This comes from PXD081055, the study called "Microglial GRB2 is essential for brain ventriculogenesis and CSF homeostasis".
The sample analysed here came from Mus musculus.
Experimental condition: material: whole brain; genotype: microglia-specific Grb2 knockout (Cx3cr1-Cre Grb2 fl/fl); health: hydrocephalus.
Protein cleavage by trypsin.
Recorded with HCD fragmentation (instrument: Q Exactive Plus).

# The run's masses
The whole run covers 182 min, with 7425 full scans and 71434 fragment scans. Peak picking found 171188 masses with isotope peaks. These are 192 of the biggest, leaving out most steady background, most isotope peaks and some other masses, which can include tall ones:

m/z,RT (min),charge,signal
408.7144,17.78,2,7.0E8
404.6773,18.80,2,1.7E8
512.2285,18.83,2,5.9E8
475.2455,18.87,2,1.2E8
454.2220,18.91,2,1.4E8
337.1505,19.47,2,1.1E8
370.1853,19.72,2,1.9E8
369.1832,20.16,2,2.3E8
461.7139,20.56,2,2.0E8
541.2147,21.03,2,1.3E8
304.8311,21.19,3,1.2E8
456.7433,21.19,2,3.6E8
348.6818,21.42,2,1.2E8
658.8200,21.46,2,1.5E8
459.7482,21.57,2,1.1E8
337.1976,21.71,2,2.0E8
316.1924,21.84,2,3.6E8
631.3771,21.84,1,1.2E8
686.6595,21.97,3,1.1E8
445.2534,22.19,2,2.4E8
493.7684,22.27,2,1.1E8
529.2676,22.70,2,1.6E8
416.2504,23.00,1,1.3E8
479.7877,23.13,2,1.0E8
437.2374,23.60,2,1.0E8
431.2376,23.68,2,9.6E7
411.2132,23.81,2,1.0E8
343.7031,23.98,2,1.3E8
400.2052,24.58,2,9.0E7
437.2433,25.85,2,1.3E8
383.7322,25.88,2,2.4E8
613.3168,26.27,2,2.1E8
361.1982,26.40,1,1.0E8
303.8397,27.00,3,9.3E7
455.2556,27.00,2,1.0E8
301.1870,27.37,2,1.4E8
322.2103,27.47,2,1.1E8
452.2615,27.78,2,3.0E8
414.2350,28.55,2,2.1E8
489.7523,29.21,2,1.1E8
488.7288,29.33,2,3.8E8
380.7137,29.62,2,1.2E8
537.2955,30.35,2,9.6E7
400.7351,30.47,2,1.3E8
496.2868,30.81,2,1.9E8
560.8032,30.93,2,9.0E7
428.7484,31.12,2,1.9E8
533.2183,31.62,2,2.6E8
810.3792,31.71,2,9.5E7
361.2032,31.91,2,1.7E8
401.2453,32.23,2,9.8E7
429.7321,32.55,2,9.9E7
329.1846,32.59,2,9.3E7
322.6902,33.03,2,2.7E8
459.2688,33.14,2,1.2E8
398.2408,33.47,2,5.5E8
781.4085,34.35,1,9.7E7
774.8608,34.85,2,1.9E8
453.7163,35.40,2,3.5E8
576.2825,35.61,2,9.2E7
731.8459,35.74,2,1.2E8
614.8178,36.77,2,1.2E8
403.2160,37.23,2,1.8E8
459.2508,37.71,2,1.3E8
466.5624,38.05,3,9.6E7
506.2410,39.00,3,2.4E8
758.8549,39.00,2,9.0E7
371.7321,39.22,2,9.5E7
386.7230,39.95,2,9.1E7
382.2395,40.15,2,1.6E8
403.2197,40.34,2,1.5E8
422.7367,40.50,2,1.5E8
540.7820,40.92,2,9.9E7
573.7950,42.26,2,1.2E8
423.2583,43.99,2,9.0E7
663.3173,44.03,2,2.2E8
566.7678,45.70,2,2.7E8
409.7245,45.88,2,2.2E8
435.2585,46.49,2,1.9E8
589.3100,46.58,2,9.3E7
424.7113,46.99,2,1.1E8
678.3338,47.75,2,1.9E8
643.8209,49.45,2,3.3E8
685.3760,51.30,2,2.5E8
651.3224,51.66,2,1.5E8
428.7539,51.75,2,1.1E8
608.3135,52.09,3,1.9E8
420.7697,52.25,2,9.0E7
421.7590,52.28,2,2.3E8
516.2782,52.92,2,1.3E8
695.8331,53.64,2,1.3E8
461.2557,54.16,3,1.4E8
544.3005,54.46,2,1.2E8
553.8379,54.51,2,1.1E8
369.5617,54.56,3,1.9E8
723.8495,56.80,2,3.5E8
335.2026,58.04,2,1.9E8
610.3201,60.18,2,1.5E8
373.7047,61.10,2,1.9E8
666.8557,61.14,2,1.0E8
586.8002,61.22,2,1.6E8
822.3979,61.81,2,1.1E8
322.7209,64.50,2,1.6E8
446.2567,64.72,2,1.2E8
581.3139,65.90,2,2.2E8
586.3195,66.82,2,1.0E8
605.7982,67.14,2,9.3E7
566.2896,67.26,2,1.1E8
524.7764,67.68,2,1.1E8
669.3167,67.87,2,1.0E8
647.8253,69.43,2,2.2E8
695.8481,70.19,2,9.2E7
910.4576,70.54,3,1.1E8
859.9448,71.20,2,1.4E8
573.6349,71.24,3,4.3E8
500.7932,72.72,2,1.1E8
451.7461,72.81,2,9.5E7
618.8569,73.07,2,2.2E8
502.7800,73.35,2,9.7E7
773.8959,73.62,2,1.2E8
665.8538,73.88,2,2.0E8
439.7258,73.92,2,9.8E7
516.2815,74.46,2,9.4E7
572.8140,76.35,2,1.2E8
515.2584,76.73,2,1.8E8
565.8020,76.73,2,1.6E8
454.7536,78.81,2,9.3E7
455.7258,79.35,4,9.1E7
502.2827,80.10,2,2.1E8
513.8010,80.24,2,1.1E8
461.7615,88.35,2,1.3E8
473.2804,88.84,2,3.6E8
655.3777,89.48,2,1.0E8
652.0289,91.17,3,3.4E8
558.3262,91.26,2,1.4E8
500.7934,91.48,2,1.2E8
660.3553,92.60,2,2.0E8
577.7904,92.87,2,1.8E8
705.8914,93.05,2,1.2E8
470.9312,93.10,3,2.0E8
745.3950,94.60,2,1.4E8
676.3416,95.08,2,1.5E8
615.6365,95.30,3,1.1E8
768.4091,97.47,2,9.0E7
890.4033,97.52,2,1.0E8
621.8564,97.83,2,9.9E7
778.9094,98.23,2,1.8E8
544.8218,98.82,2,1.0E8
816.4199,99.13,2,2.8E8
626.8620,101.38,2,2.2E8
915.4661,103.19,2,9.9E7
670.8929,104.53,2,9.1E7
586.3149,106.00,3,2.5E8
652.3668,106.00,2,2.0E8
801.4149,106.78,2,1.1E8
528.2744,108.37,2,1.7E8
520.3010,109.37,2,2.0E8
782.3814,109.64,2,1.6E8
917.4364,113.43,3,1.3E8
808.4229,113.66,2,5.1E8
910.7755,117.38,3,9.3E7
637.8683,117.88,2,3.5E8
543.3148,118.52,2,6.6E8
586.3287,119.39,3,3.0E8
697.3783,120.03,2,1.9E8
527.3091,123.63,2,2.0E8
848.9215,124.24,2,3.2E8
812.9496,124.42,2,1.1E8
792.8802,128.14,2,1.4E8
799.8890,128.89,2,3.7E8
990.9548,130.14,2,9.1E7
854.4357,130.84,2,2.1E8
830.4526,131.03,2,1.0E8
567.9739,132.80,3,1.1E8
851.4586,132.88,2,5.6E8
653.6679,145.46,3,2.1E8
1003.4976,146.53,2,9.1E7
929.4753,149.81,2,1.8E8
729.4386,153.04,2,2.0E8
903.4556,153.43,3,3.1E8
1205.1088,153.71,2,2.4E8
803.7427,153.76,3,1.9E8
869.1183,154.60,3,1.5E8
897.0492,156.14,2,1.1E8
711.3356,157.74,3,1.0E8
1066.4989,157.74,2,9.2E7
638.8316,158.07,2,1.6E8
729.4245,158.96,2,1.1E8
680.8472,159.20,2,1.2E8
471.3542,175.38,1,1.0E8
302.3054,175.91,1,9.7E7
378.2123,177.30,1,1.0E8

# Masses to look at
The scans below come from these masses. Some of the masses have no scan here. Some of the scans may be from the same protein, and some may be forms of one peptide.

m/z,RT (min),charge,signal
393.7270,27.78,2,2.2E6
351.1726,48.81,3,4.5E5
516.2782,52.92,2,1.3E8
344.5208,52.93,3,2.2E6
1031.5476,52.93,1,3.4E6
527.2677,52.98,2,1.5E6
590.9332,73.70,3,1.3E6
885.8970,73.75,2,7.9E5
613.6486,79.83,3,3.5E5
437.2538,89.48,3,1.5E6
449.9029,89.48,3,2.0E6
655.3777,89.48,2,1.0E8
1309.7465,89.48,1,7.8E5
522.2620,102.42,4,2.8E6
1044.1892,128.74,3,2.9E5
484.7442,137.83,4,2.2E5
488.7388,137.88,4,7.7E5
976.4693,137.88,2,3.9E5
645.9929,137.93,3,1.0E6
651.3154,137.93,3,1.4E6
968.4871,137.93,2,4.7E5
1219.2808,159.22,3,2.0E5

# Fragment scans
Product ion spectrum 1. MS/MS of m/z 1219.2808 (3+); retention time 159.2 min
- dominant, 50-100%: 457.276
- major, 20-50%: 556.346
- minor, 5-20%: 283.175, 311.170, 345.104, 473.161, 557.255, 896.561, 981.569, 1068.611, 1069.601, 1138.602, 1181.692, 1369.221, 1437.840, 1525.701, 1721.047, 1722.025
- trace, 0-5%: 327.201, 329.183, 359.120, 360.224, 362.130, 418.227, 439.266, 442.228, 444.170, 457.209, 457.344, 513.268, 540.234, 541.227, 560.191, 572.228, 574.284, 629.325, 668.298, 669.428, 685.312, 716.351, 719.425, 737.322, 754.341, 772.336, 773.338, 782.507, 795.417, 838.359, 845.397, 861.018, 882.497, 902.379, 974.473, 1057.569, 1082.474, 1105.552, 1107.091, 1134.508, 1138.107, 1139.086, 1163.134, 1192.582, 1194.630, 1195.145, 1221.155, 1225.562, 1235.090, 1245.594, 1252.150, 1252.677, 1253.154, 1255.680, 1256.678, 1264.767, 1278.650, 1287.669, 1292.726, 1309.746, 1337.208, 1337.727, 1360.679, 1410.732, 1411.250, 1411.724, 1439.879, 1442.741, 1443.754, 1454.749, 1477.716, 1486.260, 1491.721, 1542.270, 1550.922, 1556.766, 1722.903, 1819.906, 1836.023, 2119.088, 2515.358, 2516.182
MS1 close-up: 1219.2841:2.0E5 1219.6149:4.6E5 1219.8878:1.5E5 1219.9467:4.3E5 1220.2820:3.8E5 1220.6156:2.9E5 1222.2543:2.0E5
Putative peptide: IVNDDQSFYADIYM[Oxidation]EDGLIKQIGDNLIVPGGVK
P(correct): 99%
Other possibilities: nothing close
Peak annotations:
311.170 int(VPGG)
327.201 b3
345.104 int(NDD)
359.120 int(DDQ)
360.224 y4
442.228 b4
444.170 int(VNDD)
457.276 y5
473.161 int(NDDQ)
540.234 b5-NH3
556.346 y6
557.255 b5
668.298 b6-NH3
669.428 y7
685.312 b6
719.425 y14++
754.341 b7-H2O
772.336 b7
782.507 y8
861.018 y17++
896.561 y9
902.379 b8-NH3
1068.611 y11
1082.474 b9
1138.107 y21++
1138.602 y21++ isotope
1181.692 y12
1194.630 y22++
1252.150 y23++
1255.680 y24-CH4SO++
1278.650 y24-H2O++
1287.669 y24++
1292.726 y13-NH3
1309.746 y13
1337.208 y25-CH4SO++
1360.679 y25-NH3++
1369.221 y25++
1437.840 y14
1442.741 y26++
1486.260 y27++
1550.922 y15
1721.047 y17
1836.023 y18

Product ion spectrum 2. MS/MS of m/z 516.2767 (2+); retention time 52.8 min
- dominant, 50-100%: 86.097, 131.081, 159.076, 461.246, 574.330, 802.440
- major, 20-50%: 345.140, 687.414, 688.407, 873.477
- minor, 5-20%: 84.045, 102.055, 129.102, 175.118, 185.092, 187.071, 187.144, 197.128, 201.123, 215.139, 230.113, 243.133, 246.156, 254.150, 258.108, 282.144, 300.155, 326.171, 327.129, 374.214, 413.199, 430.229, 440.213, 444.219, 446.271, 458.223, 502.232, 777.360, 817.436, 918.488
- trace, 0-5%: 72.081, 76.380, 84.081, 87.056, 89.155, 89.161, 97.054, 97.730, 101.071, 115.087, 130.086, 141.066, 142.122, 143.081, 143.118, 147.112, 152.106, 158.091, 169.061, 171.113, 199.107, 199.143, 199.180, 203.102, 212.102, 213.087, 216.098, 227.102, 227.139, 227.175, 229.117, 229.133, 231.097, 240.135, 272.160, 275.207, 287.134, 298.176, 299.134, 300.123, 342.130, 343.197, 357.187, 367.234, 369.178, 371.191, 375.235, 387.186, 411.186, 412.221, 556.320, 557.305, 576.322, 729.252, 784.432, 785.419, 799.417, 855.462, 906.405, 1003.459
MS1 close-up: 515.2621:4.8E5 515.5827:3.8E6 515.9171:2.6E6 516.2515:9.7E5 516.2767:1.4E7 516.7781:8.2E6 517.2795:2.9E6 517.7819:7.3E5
Putative peptide: SAADLISQAR
P(correct): 99%
Other possibilities: nothing close
Peak annotations:
84.045 immonium Q-NH3
86.097 immonium L/I
101.071 immonium Q
115.087 int(AA-CO)
131.081 a2
141.066 b2-H2O
143.081 int(AA)
158.091 y1-NH3
159.076 b2
175.118 y1
199.180 int(LI-CO)
201.123 int(IS)
212.102 b3-H2O
216.098 int(SQ)
227.175 int(LI)
229.117 int(DL)
230.113 b3
246.156 y2
258.108 int(AAD)
287.134 int(SQA)
327.129 b4-H2O
345.140 b4
357.187 y3-NH3
371.191 int(AADL)
374.214 y3
430.229 a5
440.213 b5-H2O
444.219 y4-NH3
458.223 b5
461.246 y4
556.320 y5-H2O
557.305 y5-NH3
574.330 y5
687.414 y6
784.432 y7-H2O
785.419 y7-NH3
802.440 y7
855.462 y8-H2O
873.477 y8
Probably co-isolated: EGLELPEDEEEKK [z=3] - y1 147.112, b2 187.071, y2 275.207, b3 300.155, y6 777.360, y7 906.405, y8 1003.459

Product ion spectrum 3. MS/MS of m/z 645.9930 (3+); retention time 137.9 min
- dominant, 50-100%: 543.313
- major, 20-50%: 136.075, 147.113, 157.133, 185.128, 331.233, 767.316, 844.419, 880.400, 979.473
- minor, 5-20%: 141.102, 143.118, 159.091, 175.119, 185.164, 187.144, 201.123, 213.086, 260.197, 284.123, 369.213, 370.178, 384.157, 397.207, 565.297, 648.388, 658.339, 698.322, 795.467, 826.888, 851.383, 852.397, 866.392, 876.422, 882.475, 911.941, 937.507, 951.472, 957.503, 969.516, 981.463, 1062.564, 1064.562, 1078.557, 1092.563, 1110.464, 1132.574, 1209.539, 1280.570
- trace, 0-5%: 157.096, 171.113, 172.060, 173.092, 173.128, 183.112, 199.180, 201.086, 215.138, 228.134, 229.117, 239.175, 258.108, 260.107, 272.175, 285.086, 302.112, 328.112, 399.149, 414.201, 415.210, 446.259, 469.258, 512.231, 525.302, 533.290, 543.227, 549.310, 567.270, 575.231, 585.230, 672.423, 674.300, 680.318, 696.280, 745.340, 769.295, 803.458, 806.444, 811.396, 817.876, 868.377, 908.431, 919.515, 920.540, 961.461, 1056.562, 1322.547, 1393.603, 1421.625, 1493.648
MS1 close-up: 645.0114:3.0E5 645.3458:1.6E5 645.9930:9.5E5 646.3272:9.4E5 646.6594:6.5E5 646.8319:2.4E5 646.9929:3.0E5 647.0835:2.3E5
Putative peptide: IAVGSDSDLVIWDPDALK and a sodium ion in place of a proton (+21.982 Da), position not fixed by the fragments
P(correct): 90%
Other possibilities: nothing close
Peak annotations:
143.118 int(AV-CO)
147.113 y1
157.096 int(VG)
157.133 a2
159.091 immonium W
171.113 int(AV)
185.128 b2
213.086 int(DP)
228.134 int(AVG)
260.197 y2
284.123 int(PDA)
302.112 int(WD)
328.112 int(DPD)
331.233 y3
397.207 int(PDAL)
399.149 int(DPDA)
414.201 y7-NH3++
446.259 y4
525.302 y5-H2O
543.313 y5
658.339 y6
767.316 b8
826.888 y15++
844.419 y7
876.422 y16++
880.400 b9
911.941 y17++
951.472 a10
957.503 y8
961.461 b10-H2O
979.473 b10
1056.562 y9

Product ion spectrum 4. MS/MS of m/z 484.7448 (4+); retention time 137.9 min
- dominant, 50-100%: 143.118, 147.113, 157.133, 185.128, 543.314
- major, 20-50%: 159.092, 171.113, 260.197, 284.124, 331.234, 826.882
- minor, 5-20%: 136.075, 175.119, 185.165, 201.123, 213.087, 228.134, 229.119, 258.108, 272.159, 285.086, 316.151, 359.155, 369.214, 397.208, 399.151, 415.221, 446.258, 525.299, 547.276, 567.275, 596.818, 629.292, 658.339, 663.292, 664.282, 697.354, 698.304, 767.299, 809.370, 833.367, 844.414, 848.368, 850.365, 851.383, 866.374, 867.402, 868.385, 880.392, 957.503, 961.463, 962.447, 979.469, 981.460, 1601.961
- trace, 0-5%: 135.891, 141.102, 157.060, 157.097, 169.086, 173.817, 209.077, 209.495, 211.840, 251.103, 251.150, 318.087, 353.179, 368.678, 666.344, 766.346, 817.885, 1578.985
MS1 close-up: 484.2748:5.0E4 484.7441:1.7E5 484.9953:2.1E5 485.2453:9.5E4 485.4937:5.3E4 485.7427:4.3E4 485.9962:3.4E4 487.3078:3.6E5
The same neutral mass as scan 3, in a different charge state and at about the same time. The peaks in common include that scan's y2, y3, y4, y5, y6, y7, y8 and y15++.
Putative peptide: IAVGSDSDLVIWDPDALK with a sodium ion in place of a proton (+21.982 Da) (unlocalised)
P(correct): 90%
Other possibilities: nothing close
Peak annotations:
143.118 int(AV-CO)
147.113 y1
157.097 int(VG)
157.133 a2
159.092 immonium W
171.113 int(AV)
185.128 b2
213.087 int(DP)
228.134 int(AVG)
260.197 y2
272.159 y5++
284.124 int(PDA)
331.234 y3
359.155 int(VGSD)
397.208 int(PDAL)
399.151 int(DPDA)
446.258 y4
525.299 y5-H2O
543.314 y5
658.339 y6
697.354 y12++
817.885 y15-H2O++
826.882 y15++
844.414 y7
880.392 b9
957.503 y8
961.463 b10-H2O
979.469 b10

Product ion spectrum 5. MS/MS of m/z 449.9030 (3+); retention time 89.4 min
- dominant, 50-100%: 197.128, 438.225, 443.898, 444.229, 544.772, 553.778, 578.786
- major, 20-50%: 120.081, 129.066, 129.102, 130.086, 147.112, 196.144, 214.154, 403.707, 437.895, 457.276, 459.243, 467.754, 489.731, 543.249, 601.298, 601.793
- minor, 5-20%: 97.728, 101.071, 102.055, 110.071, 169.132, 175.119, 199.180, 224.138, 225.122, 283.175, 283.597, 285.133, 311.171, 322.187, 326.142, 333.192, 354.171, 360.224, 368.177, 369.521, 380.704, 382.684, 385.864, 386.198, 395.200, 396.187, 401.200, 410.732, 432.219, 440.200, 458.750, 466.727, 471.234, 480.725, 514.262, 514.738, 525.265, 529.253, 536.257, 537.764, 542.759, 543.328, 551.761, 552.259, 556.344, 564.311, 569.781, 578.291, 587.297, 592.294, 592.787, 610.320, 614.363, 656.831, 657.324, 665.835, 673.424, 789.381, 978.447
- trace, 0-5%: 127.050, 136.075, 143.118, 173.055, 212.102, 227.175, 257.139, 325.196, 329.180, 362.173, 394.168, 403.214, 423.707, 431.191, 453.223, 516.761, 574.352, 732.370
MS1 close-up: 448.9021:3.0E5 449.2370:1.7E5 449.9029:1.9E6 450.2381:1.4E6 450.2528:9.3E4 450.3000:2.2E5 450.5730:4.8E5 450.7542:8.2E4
Putative peptide: unidentified

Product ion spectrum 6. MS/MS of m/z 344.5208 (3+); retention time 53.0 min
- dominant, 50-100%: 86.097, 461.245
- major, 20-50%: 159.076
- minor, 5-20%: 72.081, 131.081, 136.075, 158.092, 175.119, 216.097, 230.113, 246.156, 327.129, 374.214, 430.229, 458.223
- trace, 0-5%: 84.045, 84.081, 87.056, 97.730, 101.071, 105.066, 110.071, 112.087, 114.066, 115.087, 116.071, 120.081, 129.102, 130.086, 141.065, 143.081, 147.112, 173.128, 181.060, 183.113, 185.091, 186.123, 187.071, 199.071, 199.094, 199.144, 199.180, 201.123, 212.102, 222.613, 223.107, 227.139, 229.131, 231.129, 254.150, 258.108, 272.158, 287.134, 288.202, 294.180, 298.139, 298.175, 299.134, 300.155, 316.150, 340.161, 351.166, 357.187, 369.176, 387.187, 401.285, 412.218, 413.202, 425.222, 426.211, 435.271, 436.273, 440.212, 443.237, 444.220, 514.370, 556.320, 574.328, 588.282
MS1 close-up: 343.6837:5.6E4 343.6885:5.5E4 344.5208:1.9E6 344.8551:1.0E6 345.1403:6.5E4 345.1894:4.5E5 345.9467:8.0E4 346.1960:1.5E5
Same neutral mass as scan 2, at another charge and at about the same time. Shared peaks include scan 2's b2, b3, b5, y1, y2, y3, y4 and y5.
Putative peptide: SAADLISQAR
P(correct): 99%
Other possibilities: nothing close
Peak annotations:
84.045 immonium Q-NH3
86.097 immonium L/I
101.071 immonium Q
112.087 immonium R-NH3
115.087 int(AA-CO)
131.081 a2
141.065 b2-H2O
143.081 int(AA)
158.092 y1-NH3
159.076 b2
173.128 int(IS-CO)
175.119 y1
183.113 int(IS-H2O)
187.071 int(AD)
201.123 int(IS)
212.102 b3-H2O
216.097 int(SQ)
222.613 y4-NH3++
229.131 y2-NH3
230.113 b3
231.129 y4++
246.156 y2
258.108 int(AAD)
287.134 int(SQA)
300.155 int(ADL)
327.129 b4-H2O
357.187 y3-NH3
374.214 y3
430.229 a5
440.212 b5-H2O
443.237 y4-H2O
444.220 y4-NH3
458.223 b5
461.245 y4
556.320 y5-H2O
574.328 y5

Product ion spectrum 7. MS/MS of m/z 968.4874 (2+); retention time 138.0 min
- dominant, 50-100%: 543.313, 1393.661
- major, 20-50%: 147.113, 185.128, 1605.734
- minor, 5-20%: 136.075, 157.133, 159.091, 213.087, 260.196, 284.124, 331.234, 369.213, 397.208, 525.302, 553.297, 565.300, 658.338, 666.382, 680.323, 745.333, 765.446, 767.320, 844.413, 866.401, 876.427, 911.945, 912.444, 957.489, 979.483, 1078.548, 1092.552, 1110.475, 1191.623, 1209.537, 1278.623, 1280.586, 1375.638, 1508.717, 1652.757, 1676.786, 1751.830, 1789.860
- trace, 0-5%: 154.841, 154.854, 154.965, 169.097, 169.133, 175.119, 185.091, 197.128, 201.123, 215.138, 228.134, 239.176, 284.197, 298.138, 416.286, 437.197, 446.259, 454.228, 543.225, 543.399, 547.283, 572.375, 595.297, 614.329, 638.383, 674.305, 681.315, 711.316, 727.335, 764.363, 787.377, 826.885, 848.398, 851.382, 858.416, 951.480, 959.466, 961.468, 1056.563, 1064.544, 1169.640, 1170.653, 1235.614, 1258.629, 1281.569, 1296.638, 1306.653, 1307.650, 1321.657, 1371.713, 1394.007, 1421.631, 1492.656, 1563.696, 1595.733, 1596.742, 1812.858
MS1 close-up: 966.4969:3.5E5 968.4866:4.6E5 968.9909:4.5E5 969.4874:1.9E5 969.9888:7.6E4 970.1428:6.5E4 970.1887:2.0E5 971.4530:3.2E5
The same neutral mass as scan 3, in a different charge state and at about the same time. The peaks in common include that scan's y5, y6, y7, y8, y9, y15++, y16++ and y17++.
Putative peptide: IAVGSDSDLVIWDPDALK with a sodium ion in place of a proton (+21.982 Da) (unlocalised)
P(correct): 90%
Other possibilities: nothing close
Peak annotations:
147.113 y1
157.133 a2
159.091 immonium W
185.091 int(DP-CO)
185.128 b2
213.087 int(DP)
228.134 int(AVG)
260.196 y2
284.124 int(PDA)
284.197 b3
331.234 y3
397.208 int(PDAL)
437.197 int(SD[Cation:Na]LV)
446.259 y4
525.302 y5-H2O
543.313 y5
658.338 y6
767.320 b8
826.885 y15++
844.413 y7
876.427 y16++
911.945 y17++
912.444 y17++ isotope
957.489 y8
959.466 p-H2O++
961.468 b10-H2O
979.483 b10
1056.563 y9
1092.552 b11
1169.640 y10
1170.653 y10 isotope
1278.623 b12
1306.653 y11
1307.650 y11 isotope
1375.638 b13-H2O
1393.661 b13
1508.717 y13
1595.733 y14
1596.742 y14 isotope
1605.734 b15
1652.757 y15
1676.786 b16
1751.830 y16
1789.860 b17

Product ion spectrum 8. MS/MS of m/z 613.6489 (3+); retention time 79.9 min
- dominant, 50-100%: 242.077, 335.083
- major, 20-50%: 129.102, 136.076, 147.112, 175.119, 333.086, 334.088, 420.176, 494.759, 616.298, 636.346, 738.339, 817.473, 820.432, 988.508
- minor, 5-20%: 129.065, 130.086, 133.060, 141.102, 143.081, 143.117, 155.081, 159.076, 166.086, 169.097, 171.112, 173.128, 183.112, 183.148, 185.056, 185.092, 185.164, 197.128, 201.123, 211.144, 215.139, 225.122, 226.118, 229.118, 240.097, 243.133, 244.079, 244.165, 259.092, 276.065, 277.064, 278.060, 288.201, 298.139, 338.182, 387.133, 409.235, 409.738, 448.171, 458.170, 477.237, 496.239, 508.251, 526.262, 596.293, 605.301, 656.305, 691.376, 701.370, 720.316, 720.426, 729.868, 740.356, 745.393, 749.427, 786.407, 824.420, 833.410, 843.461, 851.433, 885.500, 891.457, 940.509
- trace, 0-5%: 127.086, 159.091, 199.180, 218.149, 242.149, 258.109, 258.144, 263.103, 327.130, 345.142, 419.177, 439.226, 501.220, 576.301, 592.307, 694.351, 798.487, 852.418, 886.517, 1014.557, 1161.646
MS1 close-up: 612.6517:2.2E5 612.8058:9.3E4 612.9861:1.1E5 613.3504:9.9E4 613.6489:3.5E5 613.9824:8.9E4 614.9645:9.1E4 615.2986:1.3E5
Putative peptide: ISHTSPDIPAEVQMSVK
P(correct): 99%
Other possibilities: nothing close
Peak annotations:
129.102 y1-H2O
130.086 y1-NH3
147.112 y1
173.128 a2
183.112 b2-H2O
201.123 b2
338.182 b3
439.226 b4
494.759 y9++
508.251 b5-H2O
526.262 b5
592.307 y5
605.301 b6-H2O
691.376 y6
738.339 b7
820.432 y7
833.410 b8-H2O
851.433 b8
891.457 y8
988.508 y9

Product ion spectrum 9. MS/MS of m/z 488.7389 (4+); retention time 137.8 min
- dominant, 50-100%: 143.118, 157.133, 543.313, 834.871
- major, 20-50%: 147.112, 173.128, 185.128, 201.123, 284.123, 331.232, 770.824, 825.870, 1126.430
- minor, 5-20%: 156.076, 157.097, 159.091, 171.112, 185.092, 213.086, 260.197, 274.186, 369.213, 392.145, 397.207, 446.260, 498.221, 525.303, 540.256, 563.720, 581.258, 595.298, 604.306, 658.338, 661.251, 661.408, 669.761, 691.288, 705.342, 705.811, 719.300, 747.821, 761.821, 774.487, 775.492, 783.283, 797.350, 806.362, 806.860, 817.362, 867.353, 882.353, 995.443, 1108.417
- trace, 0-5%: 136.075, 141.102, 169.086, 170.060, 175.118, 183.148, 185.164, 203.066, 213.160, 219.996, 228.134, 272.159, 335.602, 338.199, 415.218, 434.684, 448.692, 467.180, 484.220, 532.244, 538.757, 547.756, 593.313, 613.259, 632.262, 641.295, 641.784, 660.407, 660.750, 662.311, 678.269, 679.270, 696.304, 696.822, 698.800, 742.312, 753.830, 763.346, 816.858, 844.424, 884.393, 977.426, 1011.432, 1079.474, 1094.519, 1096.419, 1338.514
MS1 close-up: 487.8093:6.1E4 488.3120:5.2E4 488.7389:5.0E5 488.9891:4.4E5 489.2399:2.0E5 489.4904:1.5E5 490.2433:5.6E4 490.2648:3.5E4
Compared with scan 7, this peptide measures about 15.97 Da heavier. The peaks in common include scan 7's b2, y1, y2, y3, y4 and y5. Moved by the same mass, divided by the ion's charge: that scan's y15++ to 834.871, y16++ to 884.393.
Putative peptide: IAVGSDSDLVIWDPDALK + a calcium ion in place of two protons (+37.947 Da) (site open)
P(correct): 90%
Other possibilities: nothing close
Peak annotations:
143.118 int(AV-CO)
147.112 y1
157.097 int(VG)
157.133 a2
159.091 immonium W
171.112 int(AV)
185.092 int(PD-CO)
185.128 b2
185.164 int(LV-CO)
203.066 int(SD)
213.086 int(PD)
213.160 int(LV)
228.134 int(AVG)
260.197 y2
272.159 y5++
284.123 int(PDA)
331.232 y3
397.207 int(PDAL)
415.218 int(SDLV)
446.260 y4
498.221 y8++
525.303 y5-H2O
538.757 y9-H2O++
543.313 y5
547.756 y9++
595.298 y10-H2O++
604.306 y10++
678.269 y6-H2O
679.270 y6-NH3
696.822 y12-NH3++
705.342 y12++
753.830 y13-H2O++
797.350 y14-H2O++
806.362 y14++
806.860 y14++ isotope
825.870 y15-H2O++
834.871 y15++
882.353 y7
884.393 y16++
977.426 y8-H2O
995.443 y8
1094.519 y9

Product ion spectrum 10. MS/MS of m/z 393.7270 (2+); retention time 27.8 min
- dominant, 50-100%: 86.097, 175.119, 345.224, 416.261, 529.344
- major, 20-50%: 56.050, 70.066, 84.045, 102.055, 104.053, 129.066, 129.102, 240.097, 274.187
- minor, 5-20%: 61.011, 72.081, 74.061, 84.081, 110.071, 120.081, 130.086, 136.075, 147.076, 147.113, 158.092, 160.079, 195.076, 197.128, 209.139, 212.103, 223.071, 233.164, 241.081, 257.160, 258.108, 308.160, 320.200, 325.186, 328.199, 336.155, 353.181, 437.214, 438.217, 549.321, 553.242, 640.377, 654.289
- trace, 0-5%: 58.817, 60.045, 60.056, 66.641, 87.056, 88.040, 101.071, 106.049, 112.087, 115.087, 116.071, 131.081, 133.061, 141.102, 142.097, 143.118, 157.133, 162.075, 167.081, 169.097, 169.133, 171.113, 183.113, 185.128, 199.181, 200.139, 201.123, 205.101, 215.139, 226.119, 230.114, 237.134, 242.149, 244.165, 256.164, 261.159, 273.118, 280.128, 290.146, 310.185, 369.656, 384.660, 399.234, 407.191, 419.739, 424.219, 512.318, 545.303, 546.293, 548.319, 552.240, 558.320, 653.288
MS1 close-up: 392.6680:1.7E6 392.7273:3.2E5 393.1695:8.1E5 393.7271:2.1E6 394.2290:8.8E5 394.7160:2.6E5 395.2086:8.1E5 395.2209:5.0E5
Putative peptide: EQLAAVR
P(correct): 99%
Other possibilities: nothing close
Peak annotations:
72.081 immonium V
84.045 immonium E-H2O
86.097 immonium L/I
101.071 immonium Q
102.055 a1
112.087 immonium R-NH3
143.118 int(AV-CO)
157.133 int(LA-CO)
158.092 y1-NH3
171.113 int(AV)
175.119 y1
185.128 int(LA)
230.114 a2
240.097 b2-H2O
241.081 b2-NH3
242.149 int(QL)
256.164 int(LAA)
257.160 y2-NH3
258.108 b2
274.187 y2
328.199 y3-NH3
345.224 y3
353.181 b3-H2O
399.234 y4-NH3
416.261 y4
424.219 b4-H2O
512.318 y5-NH3
529.344 y5
640.377 y6-NH3

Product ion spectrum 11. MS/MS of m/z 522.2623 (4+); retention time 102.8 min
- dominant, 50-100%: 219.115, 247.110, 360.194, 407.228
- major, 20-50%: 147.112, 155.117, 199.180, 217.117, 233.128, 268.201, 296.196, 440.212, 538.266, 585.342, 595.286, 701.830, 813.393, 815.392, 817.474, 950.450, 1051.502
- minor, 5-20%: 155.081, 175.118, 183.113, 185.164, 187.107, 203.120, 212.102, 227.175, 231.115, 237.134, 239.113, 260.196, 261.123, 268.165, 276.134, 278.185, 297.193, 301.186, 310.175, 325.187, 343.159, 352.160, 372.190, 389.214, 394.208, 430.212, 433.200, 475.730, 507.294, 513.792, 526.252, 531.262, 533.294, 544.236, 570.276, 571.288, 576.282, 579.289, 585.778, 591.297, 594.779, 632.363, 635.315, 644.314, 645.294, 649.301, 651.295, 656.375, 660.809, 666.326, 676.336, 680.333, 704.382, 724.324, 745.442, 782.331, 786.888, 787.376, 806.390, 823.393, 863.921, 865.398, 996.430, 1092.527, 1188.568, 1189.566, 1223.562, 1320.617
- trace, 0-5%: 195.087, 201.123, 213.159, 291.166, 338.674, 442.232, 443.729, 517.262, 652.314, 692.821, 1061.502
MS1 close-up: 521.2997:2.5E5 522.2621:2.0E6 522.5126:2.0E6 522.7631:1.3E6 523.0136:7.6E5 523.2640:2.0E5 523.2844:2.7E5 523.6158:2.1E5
Putative peptide: M[Oxidation]VIPGGIDVHTHFQMPYK
P(correct): 99%
Other possibilities: nothing close
Peak annotations:
147.112 y1
155.081 int(PG)
183.113 b2-CH4SO
185.164 int(VI-CO)
212.102 int(PGG)
213.159 int(VI)
219.115 a2
237.134 int(VH)
239.113 int(HT)
247.110 b2
261.123 y4-NH3++
268.165 int(IPG)
276.134 int(FQ)
296.196 b3-CH4SO
310.175 y2
325.187 int(IPGG)
343.159 int(GGID)
352.160 int(DVH)
360.194 b3
407.228 y3
440.212 int(PGGID)
475.730 y7++
507.294 b6-CH4SO
526.252 y8++
538.266 y4
571.288 b6
576.282 y15+++
585.778 y9-H2O++
594.779 y9++
635.315 y10-H2O++
644.314 y10++
649.301 y5-NH3
666.326 y5
692.821 y11-H2O++
701.830 y11++
786.888 y13++
806.390 y14-H2O++
813.393 y6
815.392 y14++
863.921 y15++
950.450 y7
1051.502 y8
1188.568 y9
1189.566 y9 isotope

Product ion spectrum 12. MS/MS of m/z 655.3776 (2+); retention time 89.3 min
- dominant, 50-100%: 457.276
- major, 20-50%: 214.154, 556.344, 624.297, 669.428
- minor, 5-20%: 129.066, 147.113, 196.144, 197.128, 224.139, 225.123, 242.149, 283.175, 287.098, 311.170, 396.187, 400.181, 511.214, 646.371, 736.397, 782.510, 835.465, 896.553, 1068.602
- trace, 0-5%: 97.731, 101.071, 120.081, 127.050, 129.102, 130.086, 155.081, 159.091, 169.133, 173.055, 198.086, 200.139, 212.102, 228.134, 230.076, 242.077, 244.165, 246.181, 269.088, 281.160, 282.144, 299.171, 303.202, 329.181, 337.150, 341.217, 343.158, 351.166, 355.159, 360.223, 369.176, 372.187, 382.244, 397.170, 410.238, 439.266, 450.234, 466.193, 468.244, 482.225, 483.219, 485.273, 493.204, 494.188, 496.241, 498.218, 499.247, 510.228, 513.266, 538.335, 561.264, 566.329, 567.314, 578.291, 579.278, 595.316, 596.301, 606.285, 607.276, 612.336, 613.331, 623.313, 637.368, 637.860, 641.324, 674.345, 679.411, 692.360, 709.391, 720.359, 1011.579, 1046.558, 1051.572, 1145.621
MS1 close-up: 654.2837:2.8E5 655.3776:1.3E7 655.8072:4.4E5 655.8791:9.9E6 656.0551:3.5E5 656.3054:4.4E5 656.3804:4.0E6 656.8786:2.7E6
Relative to scan 1, the neutral mass is about 2346.08 Da lighter. Recurring here: that scan's y4, y5, y6, y7, y8, y9 and y11.
Putative peptide: QIGDNLIVPGGVK
P(correct): 99%
Other possibilities: nothing close
Peak annotations:
101.071 a1
129.102 y1-H2O
130.086 y1-NH3
147.113 y1
155.081 int(PG)
169.133 int(VP-CO)
173.055 int(GD)
197.128 int(VP)
200.139 int(NL-CO)
212.102 int(PGG)
214.154 a2
224.139 b2-H2O
225.123 b2-NH3
228.134 int(NL)
230.076 int(DN)
242.149 b2
246.181 y2
281.160 b3-H2O
282.144 b3-NH3
287.098 int(GDN)
299.171 b3
303.202 y3
311.170 int(VPGG)
341.217 int(NLI)
343.158 int(DNL)
360.223 y4
396.187 b4-H2O
397.170 b4-NH3
400.181 int(IGDN)
457.276 y5
510.228 b5-H2O
511.214 b5-NH3
556.344 y6
613.331 a6
623.313 b6-H2O
624.297 b6-NH3
641.324 b6
646.371 p-H2O++
669.428 y7
736.397 b7-H2O
782.510 y8
835.465 b8-H2O
896.553 y9
1011.579 y10
1046.558 b11-H2O
1051.572 y11-NH3
1068.602 y11
1145.621 b12-H2O

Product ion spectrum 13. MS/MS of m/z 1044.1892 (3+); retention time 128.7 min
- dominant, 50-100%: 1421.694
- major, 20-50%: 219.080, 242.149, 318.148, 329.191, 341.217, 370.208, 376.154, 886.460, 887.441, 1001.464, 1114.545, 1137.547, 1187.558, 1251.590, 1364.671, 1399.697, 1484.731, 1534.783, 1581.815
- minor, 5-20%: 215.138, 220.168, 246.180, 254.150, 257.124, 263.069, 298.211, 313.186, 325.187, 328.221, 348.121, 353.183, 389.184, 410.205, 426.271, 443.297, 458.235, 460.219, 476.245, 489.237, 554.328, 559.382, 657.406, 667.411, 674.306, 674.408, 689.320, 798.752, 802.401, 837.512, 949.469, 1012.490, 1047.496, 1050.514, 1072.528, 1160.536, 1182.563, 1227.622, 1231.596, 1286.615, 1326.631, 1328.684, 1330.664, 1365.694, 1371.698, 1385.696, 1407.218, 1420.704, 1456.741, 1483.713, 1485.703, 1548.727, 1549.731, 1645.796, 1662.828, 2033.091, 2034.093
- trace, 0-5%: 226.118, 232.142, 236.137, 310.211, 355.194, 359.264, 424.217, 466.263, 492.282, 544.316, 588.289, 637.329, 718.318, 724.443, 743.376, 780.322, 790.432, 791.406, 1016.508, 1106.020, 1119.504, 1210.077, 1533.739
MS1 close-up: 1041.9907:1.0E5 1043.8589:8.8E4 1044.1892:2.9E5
Putative peptide: M[Oxidation]AVAAQ[Deamidated]EGDAHPLGALPVGTLINNVESEPGR
P(correct): 70%
Other possibilities: M[Oxidation]AVAAQEGDAHPLGALPVGTLINNVESEPGR via the M+1 peak 5%
The extra dalton could be deamidation or an isotope peak.
Peak annotations, assuming the first:
219.080 b2
232.142 y2
242.149 int(AVA)
254.150 b3-CH4SO
310.211 int(LPV)
313.186 int(AVAA)
318.148 b3
325.187 b4-CH4SO
328.221 int(TLI)
329.191 y3
341.217 int(LIN)
355.194 int(PVGT)
389.184 b4
458.235 y4
460.219 b5
674.306 y6
718.318 b7
791.406 y15++
1001.464 y9
1114.545 y10
1227.622 y11
1328.684 y12
1371.698 y27++
1385.696 y13
1407.218 y28++
1456.741 y29++
1549.731 b16
1581.815 y15
2033.091 y20
2034.093 y20 isotope

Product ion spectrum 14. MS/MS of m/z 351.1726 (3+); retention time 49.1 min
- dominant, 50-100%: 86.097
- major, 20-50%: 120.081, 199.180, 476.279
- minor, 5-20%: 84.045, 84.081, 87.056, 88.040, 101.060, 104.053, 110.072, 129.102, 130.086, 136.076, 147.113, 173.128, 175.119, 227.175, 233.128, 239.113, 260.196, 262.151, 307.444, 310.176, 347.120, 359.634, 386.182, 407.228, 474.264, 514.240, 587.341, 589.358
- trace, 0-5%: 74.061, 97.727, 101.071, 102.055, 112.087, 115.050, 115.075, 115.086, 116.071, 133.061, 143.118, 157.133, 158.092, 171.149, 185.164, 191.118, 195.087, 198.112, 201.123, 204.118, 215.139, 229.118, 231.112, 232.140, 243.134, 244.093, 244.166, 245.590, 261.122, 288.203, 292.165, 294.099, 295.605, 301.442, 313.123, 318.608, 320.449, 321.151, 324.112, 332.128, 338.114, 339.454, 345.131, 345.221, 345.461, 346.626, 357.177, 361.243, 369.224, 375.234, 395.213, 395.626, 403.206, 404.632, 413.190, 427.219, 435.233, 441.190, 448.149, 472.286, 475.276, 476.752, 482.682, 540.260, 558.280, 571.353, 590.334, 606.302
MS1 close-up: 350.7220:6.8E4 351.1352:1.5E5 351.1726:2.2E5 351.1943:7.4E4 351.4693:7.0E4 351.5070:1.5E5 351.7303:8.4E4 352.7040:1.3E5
Against scan 11, the neutral mass is about 1034.52 Da lighter. Recurring here: scan 11's y1, y2 and y3.
Putative peptide: THFQMPYK
P(correct): 98%
Other possibilities: nothing close
Peak annotations:
74.061 y1++
84.045 immonium Q-NH3
84.081 immonium K-NH3
101.071 immonium Q
104.053 immonium M
110.072 immonium H
120.081 immonium F
129.102 y1-H2O
130.086 y1-NH3
136.076 immonium Y
147.113 y1
204.118 y3++
239.113 b2
261.122 y4-NH3++
292.165 y2-H2O
310.176 y2
386.182 b3
407.228 y3
413.190 int(HFQ)
514.240 b4

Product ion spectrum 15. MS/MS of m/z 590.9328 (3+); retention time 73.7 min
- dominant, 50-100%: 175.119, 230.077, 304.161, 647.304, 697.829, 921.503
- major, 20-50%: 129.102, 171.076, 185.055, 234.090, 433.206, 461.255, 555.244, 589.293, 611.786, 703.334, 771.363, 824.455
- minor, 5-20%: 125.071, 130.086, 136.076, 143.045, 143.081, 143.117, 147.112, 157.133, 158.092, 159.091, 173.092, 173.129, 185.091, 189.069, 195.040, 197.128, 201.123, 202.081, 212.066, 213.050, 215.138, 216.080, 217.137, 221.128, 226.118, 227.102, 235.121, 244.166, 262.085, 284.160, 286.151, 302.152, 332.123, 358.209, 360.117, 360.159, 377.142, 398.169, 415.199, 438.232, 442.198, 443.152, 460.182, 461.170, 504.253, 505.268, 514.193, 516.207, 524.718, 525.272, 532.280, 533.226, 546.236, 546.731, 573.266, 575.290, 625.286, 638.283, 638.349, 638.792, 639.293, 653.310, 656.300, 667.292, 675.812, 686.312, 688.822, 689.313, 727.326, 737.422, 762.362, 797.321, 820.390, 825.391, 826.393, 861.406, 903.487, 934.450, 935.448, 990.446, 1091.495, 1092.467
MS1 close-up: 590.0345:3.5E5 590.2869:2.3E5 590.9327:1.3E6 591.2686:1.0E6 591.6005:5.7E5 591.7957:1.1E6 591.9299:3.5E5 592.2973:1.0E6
Putative peptide: DNFTAIPEGTNGVEER plus a sodium ion in place of a proton (+21.982 Da), site not determined
P(correct): 90%
Other possibilities: nothing close
Peak annotations:
158.092 y1-NH3
173.092 int(TA)
175.119 y1
202.081 a2
212.066 b2-H2O
213.050 b2-NH3
230.077 b2
286.151 y2-H2O
304.161 y2
360.117 b3-NH3
377.142 b3
433.206 y3
460.182 b4-H2O
461.170 b4-NH3
546.236 y10-H2O++
546.731 y10-NH3++
555.244 y10++
589.293 y5
611.786 y11++
638.792 y12-NH3++
639.293 y12-NH3++ isotope
647.304 y12++
686.312 y6-NH3
688.822 y13-H2O++
689.313 y13-NH3++
697.829 y13++
703.334 y6
762.362 y14-H2O++
771.363 y14++
861.406 y8

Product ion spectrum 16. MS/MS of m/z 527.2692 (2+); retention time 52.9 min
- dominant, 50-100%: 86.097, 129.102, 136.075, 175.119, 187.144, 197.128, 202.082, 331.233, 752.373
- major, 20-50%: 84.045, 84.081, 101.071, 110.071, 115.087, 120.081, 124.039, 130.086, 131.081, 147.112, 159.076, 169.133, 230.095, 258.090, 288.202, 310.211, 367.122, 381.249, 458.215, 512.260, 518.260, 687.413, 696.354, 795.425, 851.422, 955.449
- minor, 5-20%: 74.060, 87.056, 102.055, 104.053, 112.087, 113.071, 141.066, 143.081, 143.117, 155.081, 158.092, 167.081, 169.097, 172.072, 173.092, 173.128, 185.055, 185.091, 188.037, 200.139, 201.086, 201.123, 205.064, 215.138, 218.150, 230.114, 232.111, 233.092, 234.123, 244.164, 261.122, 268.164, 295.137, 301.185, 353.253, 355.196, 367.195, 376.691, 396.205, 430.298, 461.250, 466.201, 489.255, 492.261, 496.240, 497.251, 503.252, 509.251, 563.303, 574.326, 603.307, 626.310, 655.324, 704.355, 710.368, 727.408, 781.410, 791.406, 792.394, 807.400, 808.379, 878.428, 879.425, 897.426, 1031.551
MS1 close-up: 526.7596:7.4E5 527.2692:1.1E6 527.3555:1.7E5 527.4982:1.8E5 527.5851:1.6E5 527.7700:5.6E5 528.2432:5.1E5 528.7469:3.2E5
Relative to scan 6, this peptide measures about 21.98 Da heavier. Recurring here: scan 6's b2, b3, y1, y4 and y5.
Putative peptide: SAADLISQAR with a sodium ion in place of a proton (+21.982 Da) (unlocalised)
P(correct): 75%
Other possibilities: nothing close
Peak annotations:
84.045 immonium Q-NH3
86.097 immonium L/I
101.071 immonium Q
112.087 immonium R-NH3
131.081 a2
141.066 b2-H2O
158.092 y1-NH3
159.076 b2
175.119 y1
230.114 b3
367.122 b4
461.250 y4
518.260 p-H2O++
574.326 y5
687.413 y6
807.400 y7-NH3
808.379 b8
878.428 y8-NH3

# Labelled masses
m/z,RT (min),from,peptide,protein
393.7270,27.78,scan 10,EQLAAVR,Ubxn1
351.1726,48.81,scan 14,THFQMPYK,Dpysl3
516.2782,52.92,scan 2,SAADLISQAR,Dpysl3
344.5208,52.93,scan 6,SAADLISQAR,Dpysl3
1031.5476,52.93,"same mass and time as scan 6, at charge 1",SAADLISQAR,Dpysl3
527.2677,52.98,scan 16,"SAADLISQAR, carrying a sodium ion in place of a proton (+21.982 Da) at an undetermined site (uncertain)","Dpysl3, if the peptide is right"
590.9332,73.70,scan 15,"DNFTAIPEGTNGVEER and a sodium ion in place of a proton (+21.982 Da), position not fixed by the fragments",Dpysl3
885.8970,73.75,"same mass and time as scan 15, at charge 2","DNFTAIPEGTNGVEER plus a sodium ion in place of a proton (+21.982 Da), site not determined",Dpysl3
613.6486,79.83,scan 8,ISHTSPDIPAEVQMSVK,Syt6
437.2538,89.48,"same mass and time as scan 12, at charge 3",QIGDNLIVPGGVK,Dpysl3
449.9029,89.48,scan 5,not assigned,-
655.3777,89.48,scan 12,QIGDNLIVPGGVK,Dpysl3
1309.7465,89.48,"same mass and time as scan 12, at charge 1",QIGDNLIVPGGVK,Dpysl3
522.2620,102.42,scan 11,M[Oxidation]VIPGGIDVHTHFQMPYK,Dpysl3
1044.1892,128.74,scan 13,M[Oxidation]AVAAQ[Deamidated]EGDAHPLGALPVGTLINNVESEPGR (uncertain),"Mrpl2, if the peptide is right"
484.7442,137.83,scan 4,"IAVGSDSDLVIWDPDALK plus a sodium ion in place of a proton (+21.982 Da), site not determined",Dpysl3
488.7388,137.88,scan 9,IAVGSDSDLVIWDPDALK with a calcium ion in place of two protons (+37.947 Da) (unlocalised),Dpysl3
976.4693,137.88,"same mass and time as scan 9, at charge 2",IAVGSDSDLVIWDPDALK with a calcium ion in place of two protons (+37.947 Da) (unlocalised),Dpysl3
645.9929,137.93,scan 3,IAVGSDSDLVIWDPDALK with a sodium ion in place of a proton (+21.982 Da) (unlocalised),Dpysl3
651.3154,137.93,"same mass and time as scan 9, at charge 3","IAVGSDSDLVIWDPDALK, carrying a calcium ion in place of two protons (+37.947 Da) at an undetermined site",Dpysl3
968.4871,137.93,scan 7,"IAVGSDSDLVIWDPDALK, carrying a sodium ion in place of a proton (+21.982 Da) at an undetermined site",Dpysl3
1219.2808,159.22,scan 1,IVNDDQSFYADIYM[Oxidation]EDGLIKQIGDNLIVPGGVK,Dpysl3

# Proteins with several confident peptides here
- Scans 1, 2, 3, 4, 6, 7, 9, 11, 12, 14 and 15: 7 peptides of Dihydropyrimidinase-related protein 3 (Dpysl3, Q62188). These scans cover residues 24-56, 64-81, 259-268, 346-361 and 401-418 of its 570 residues. Scan 16 may belong here too.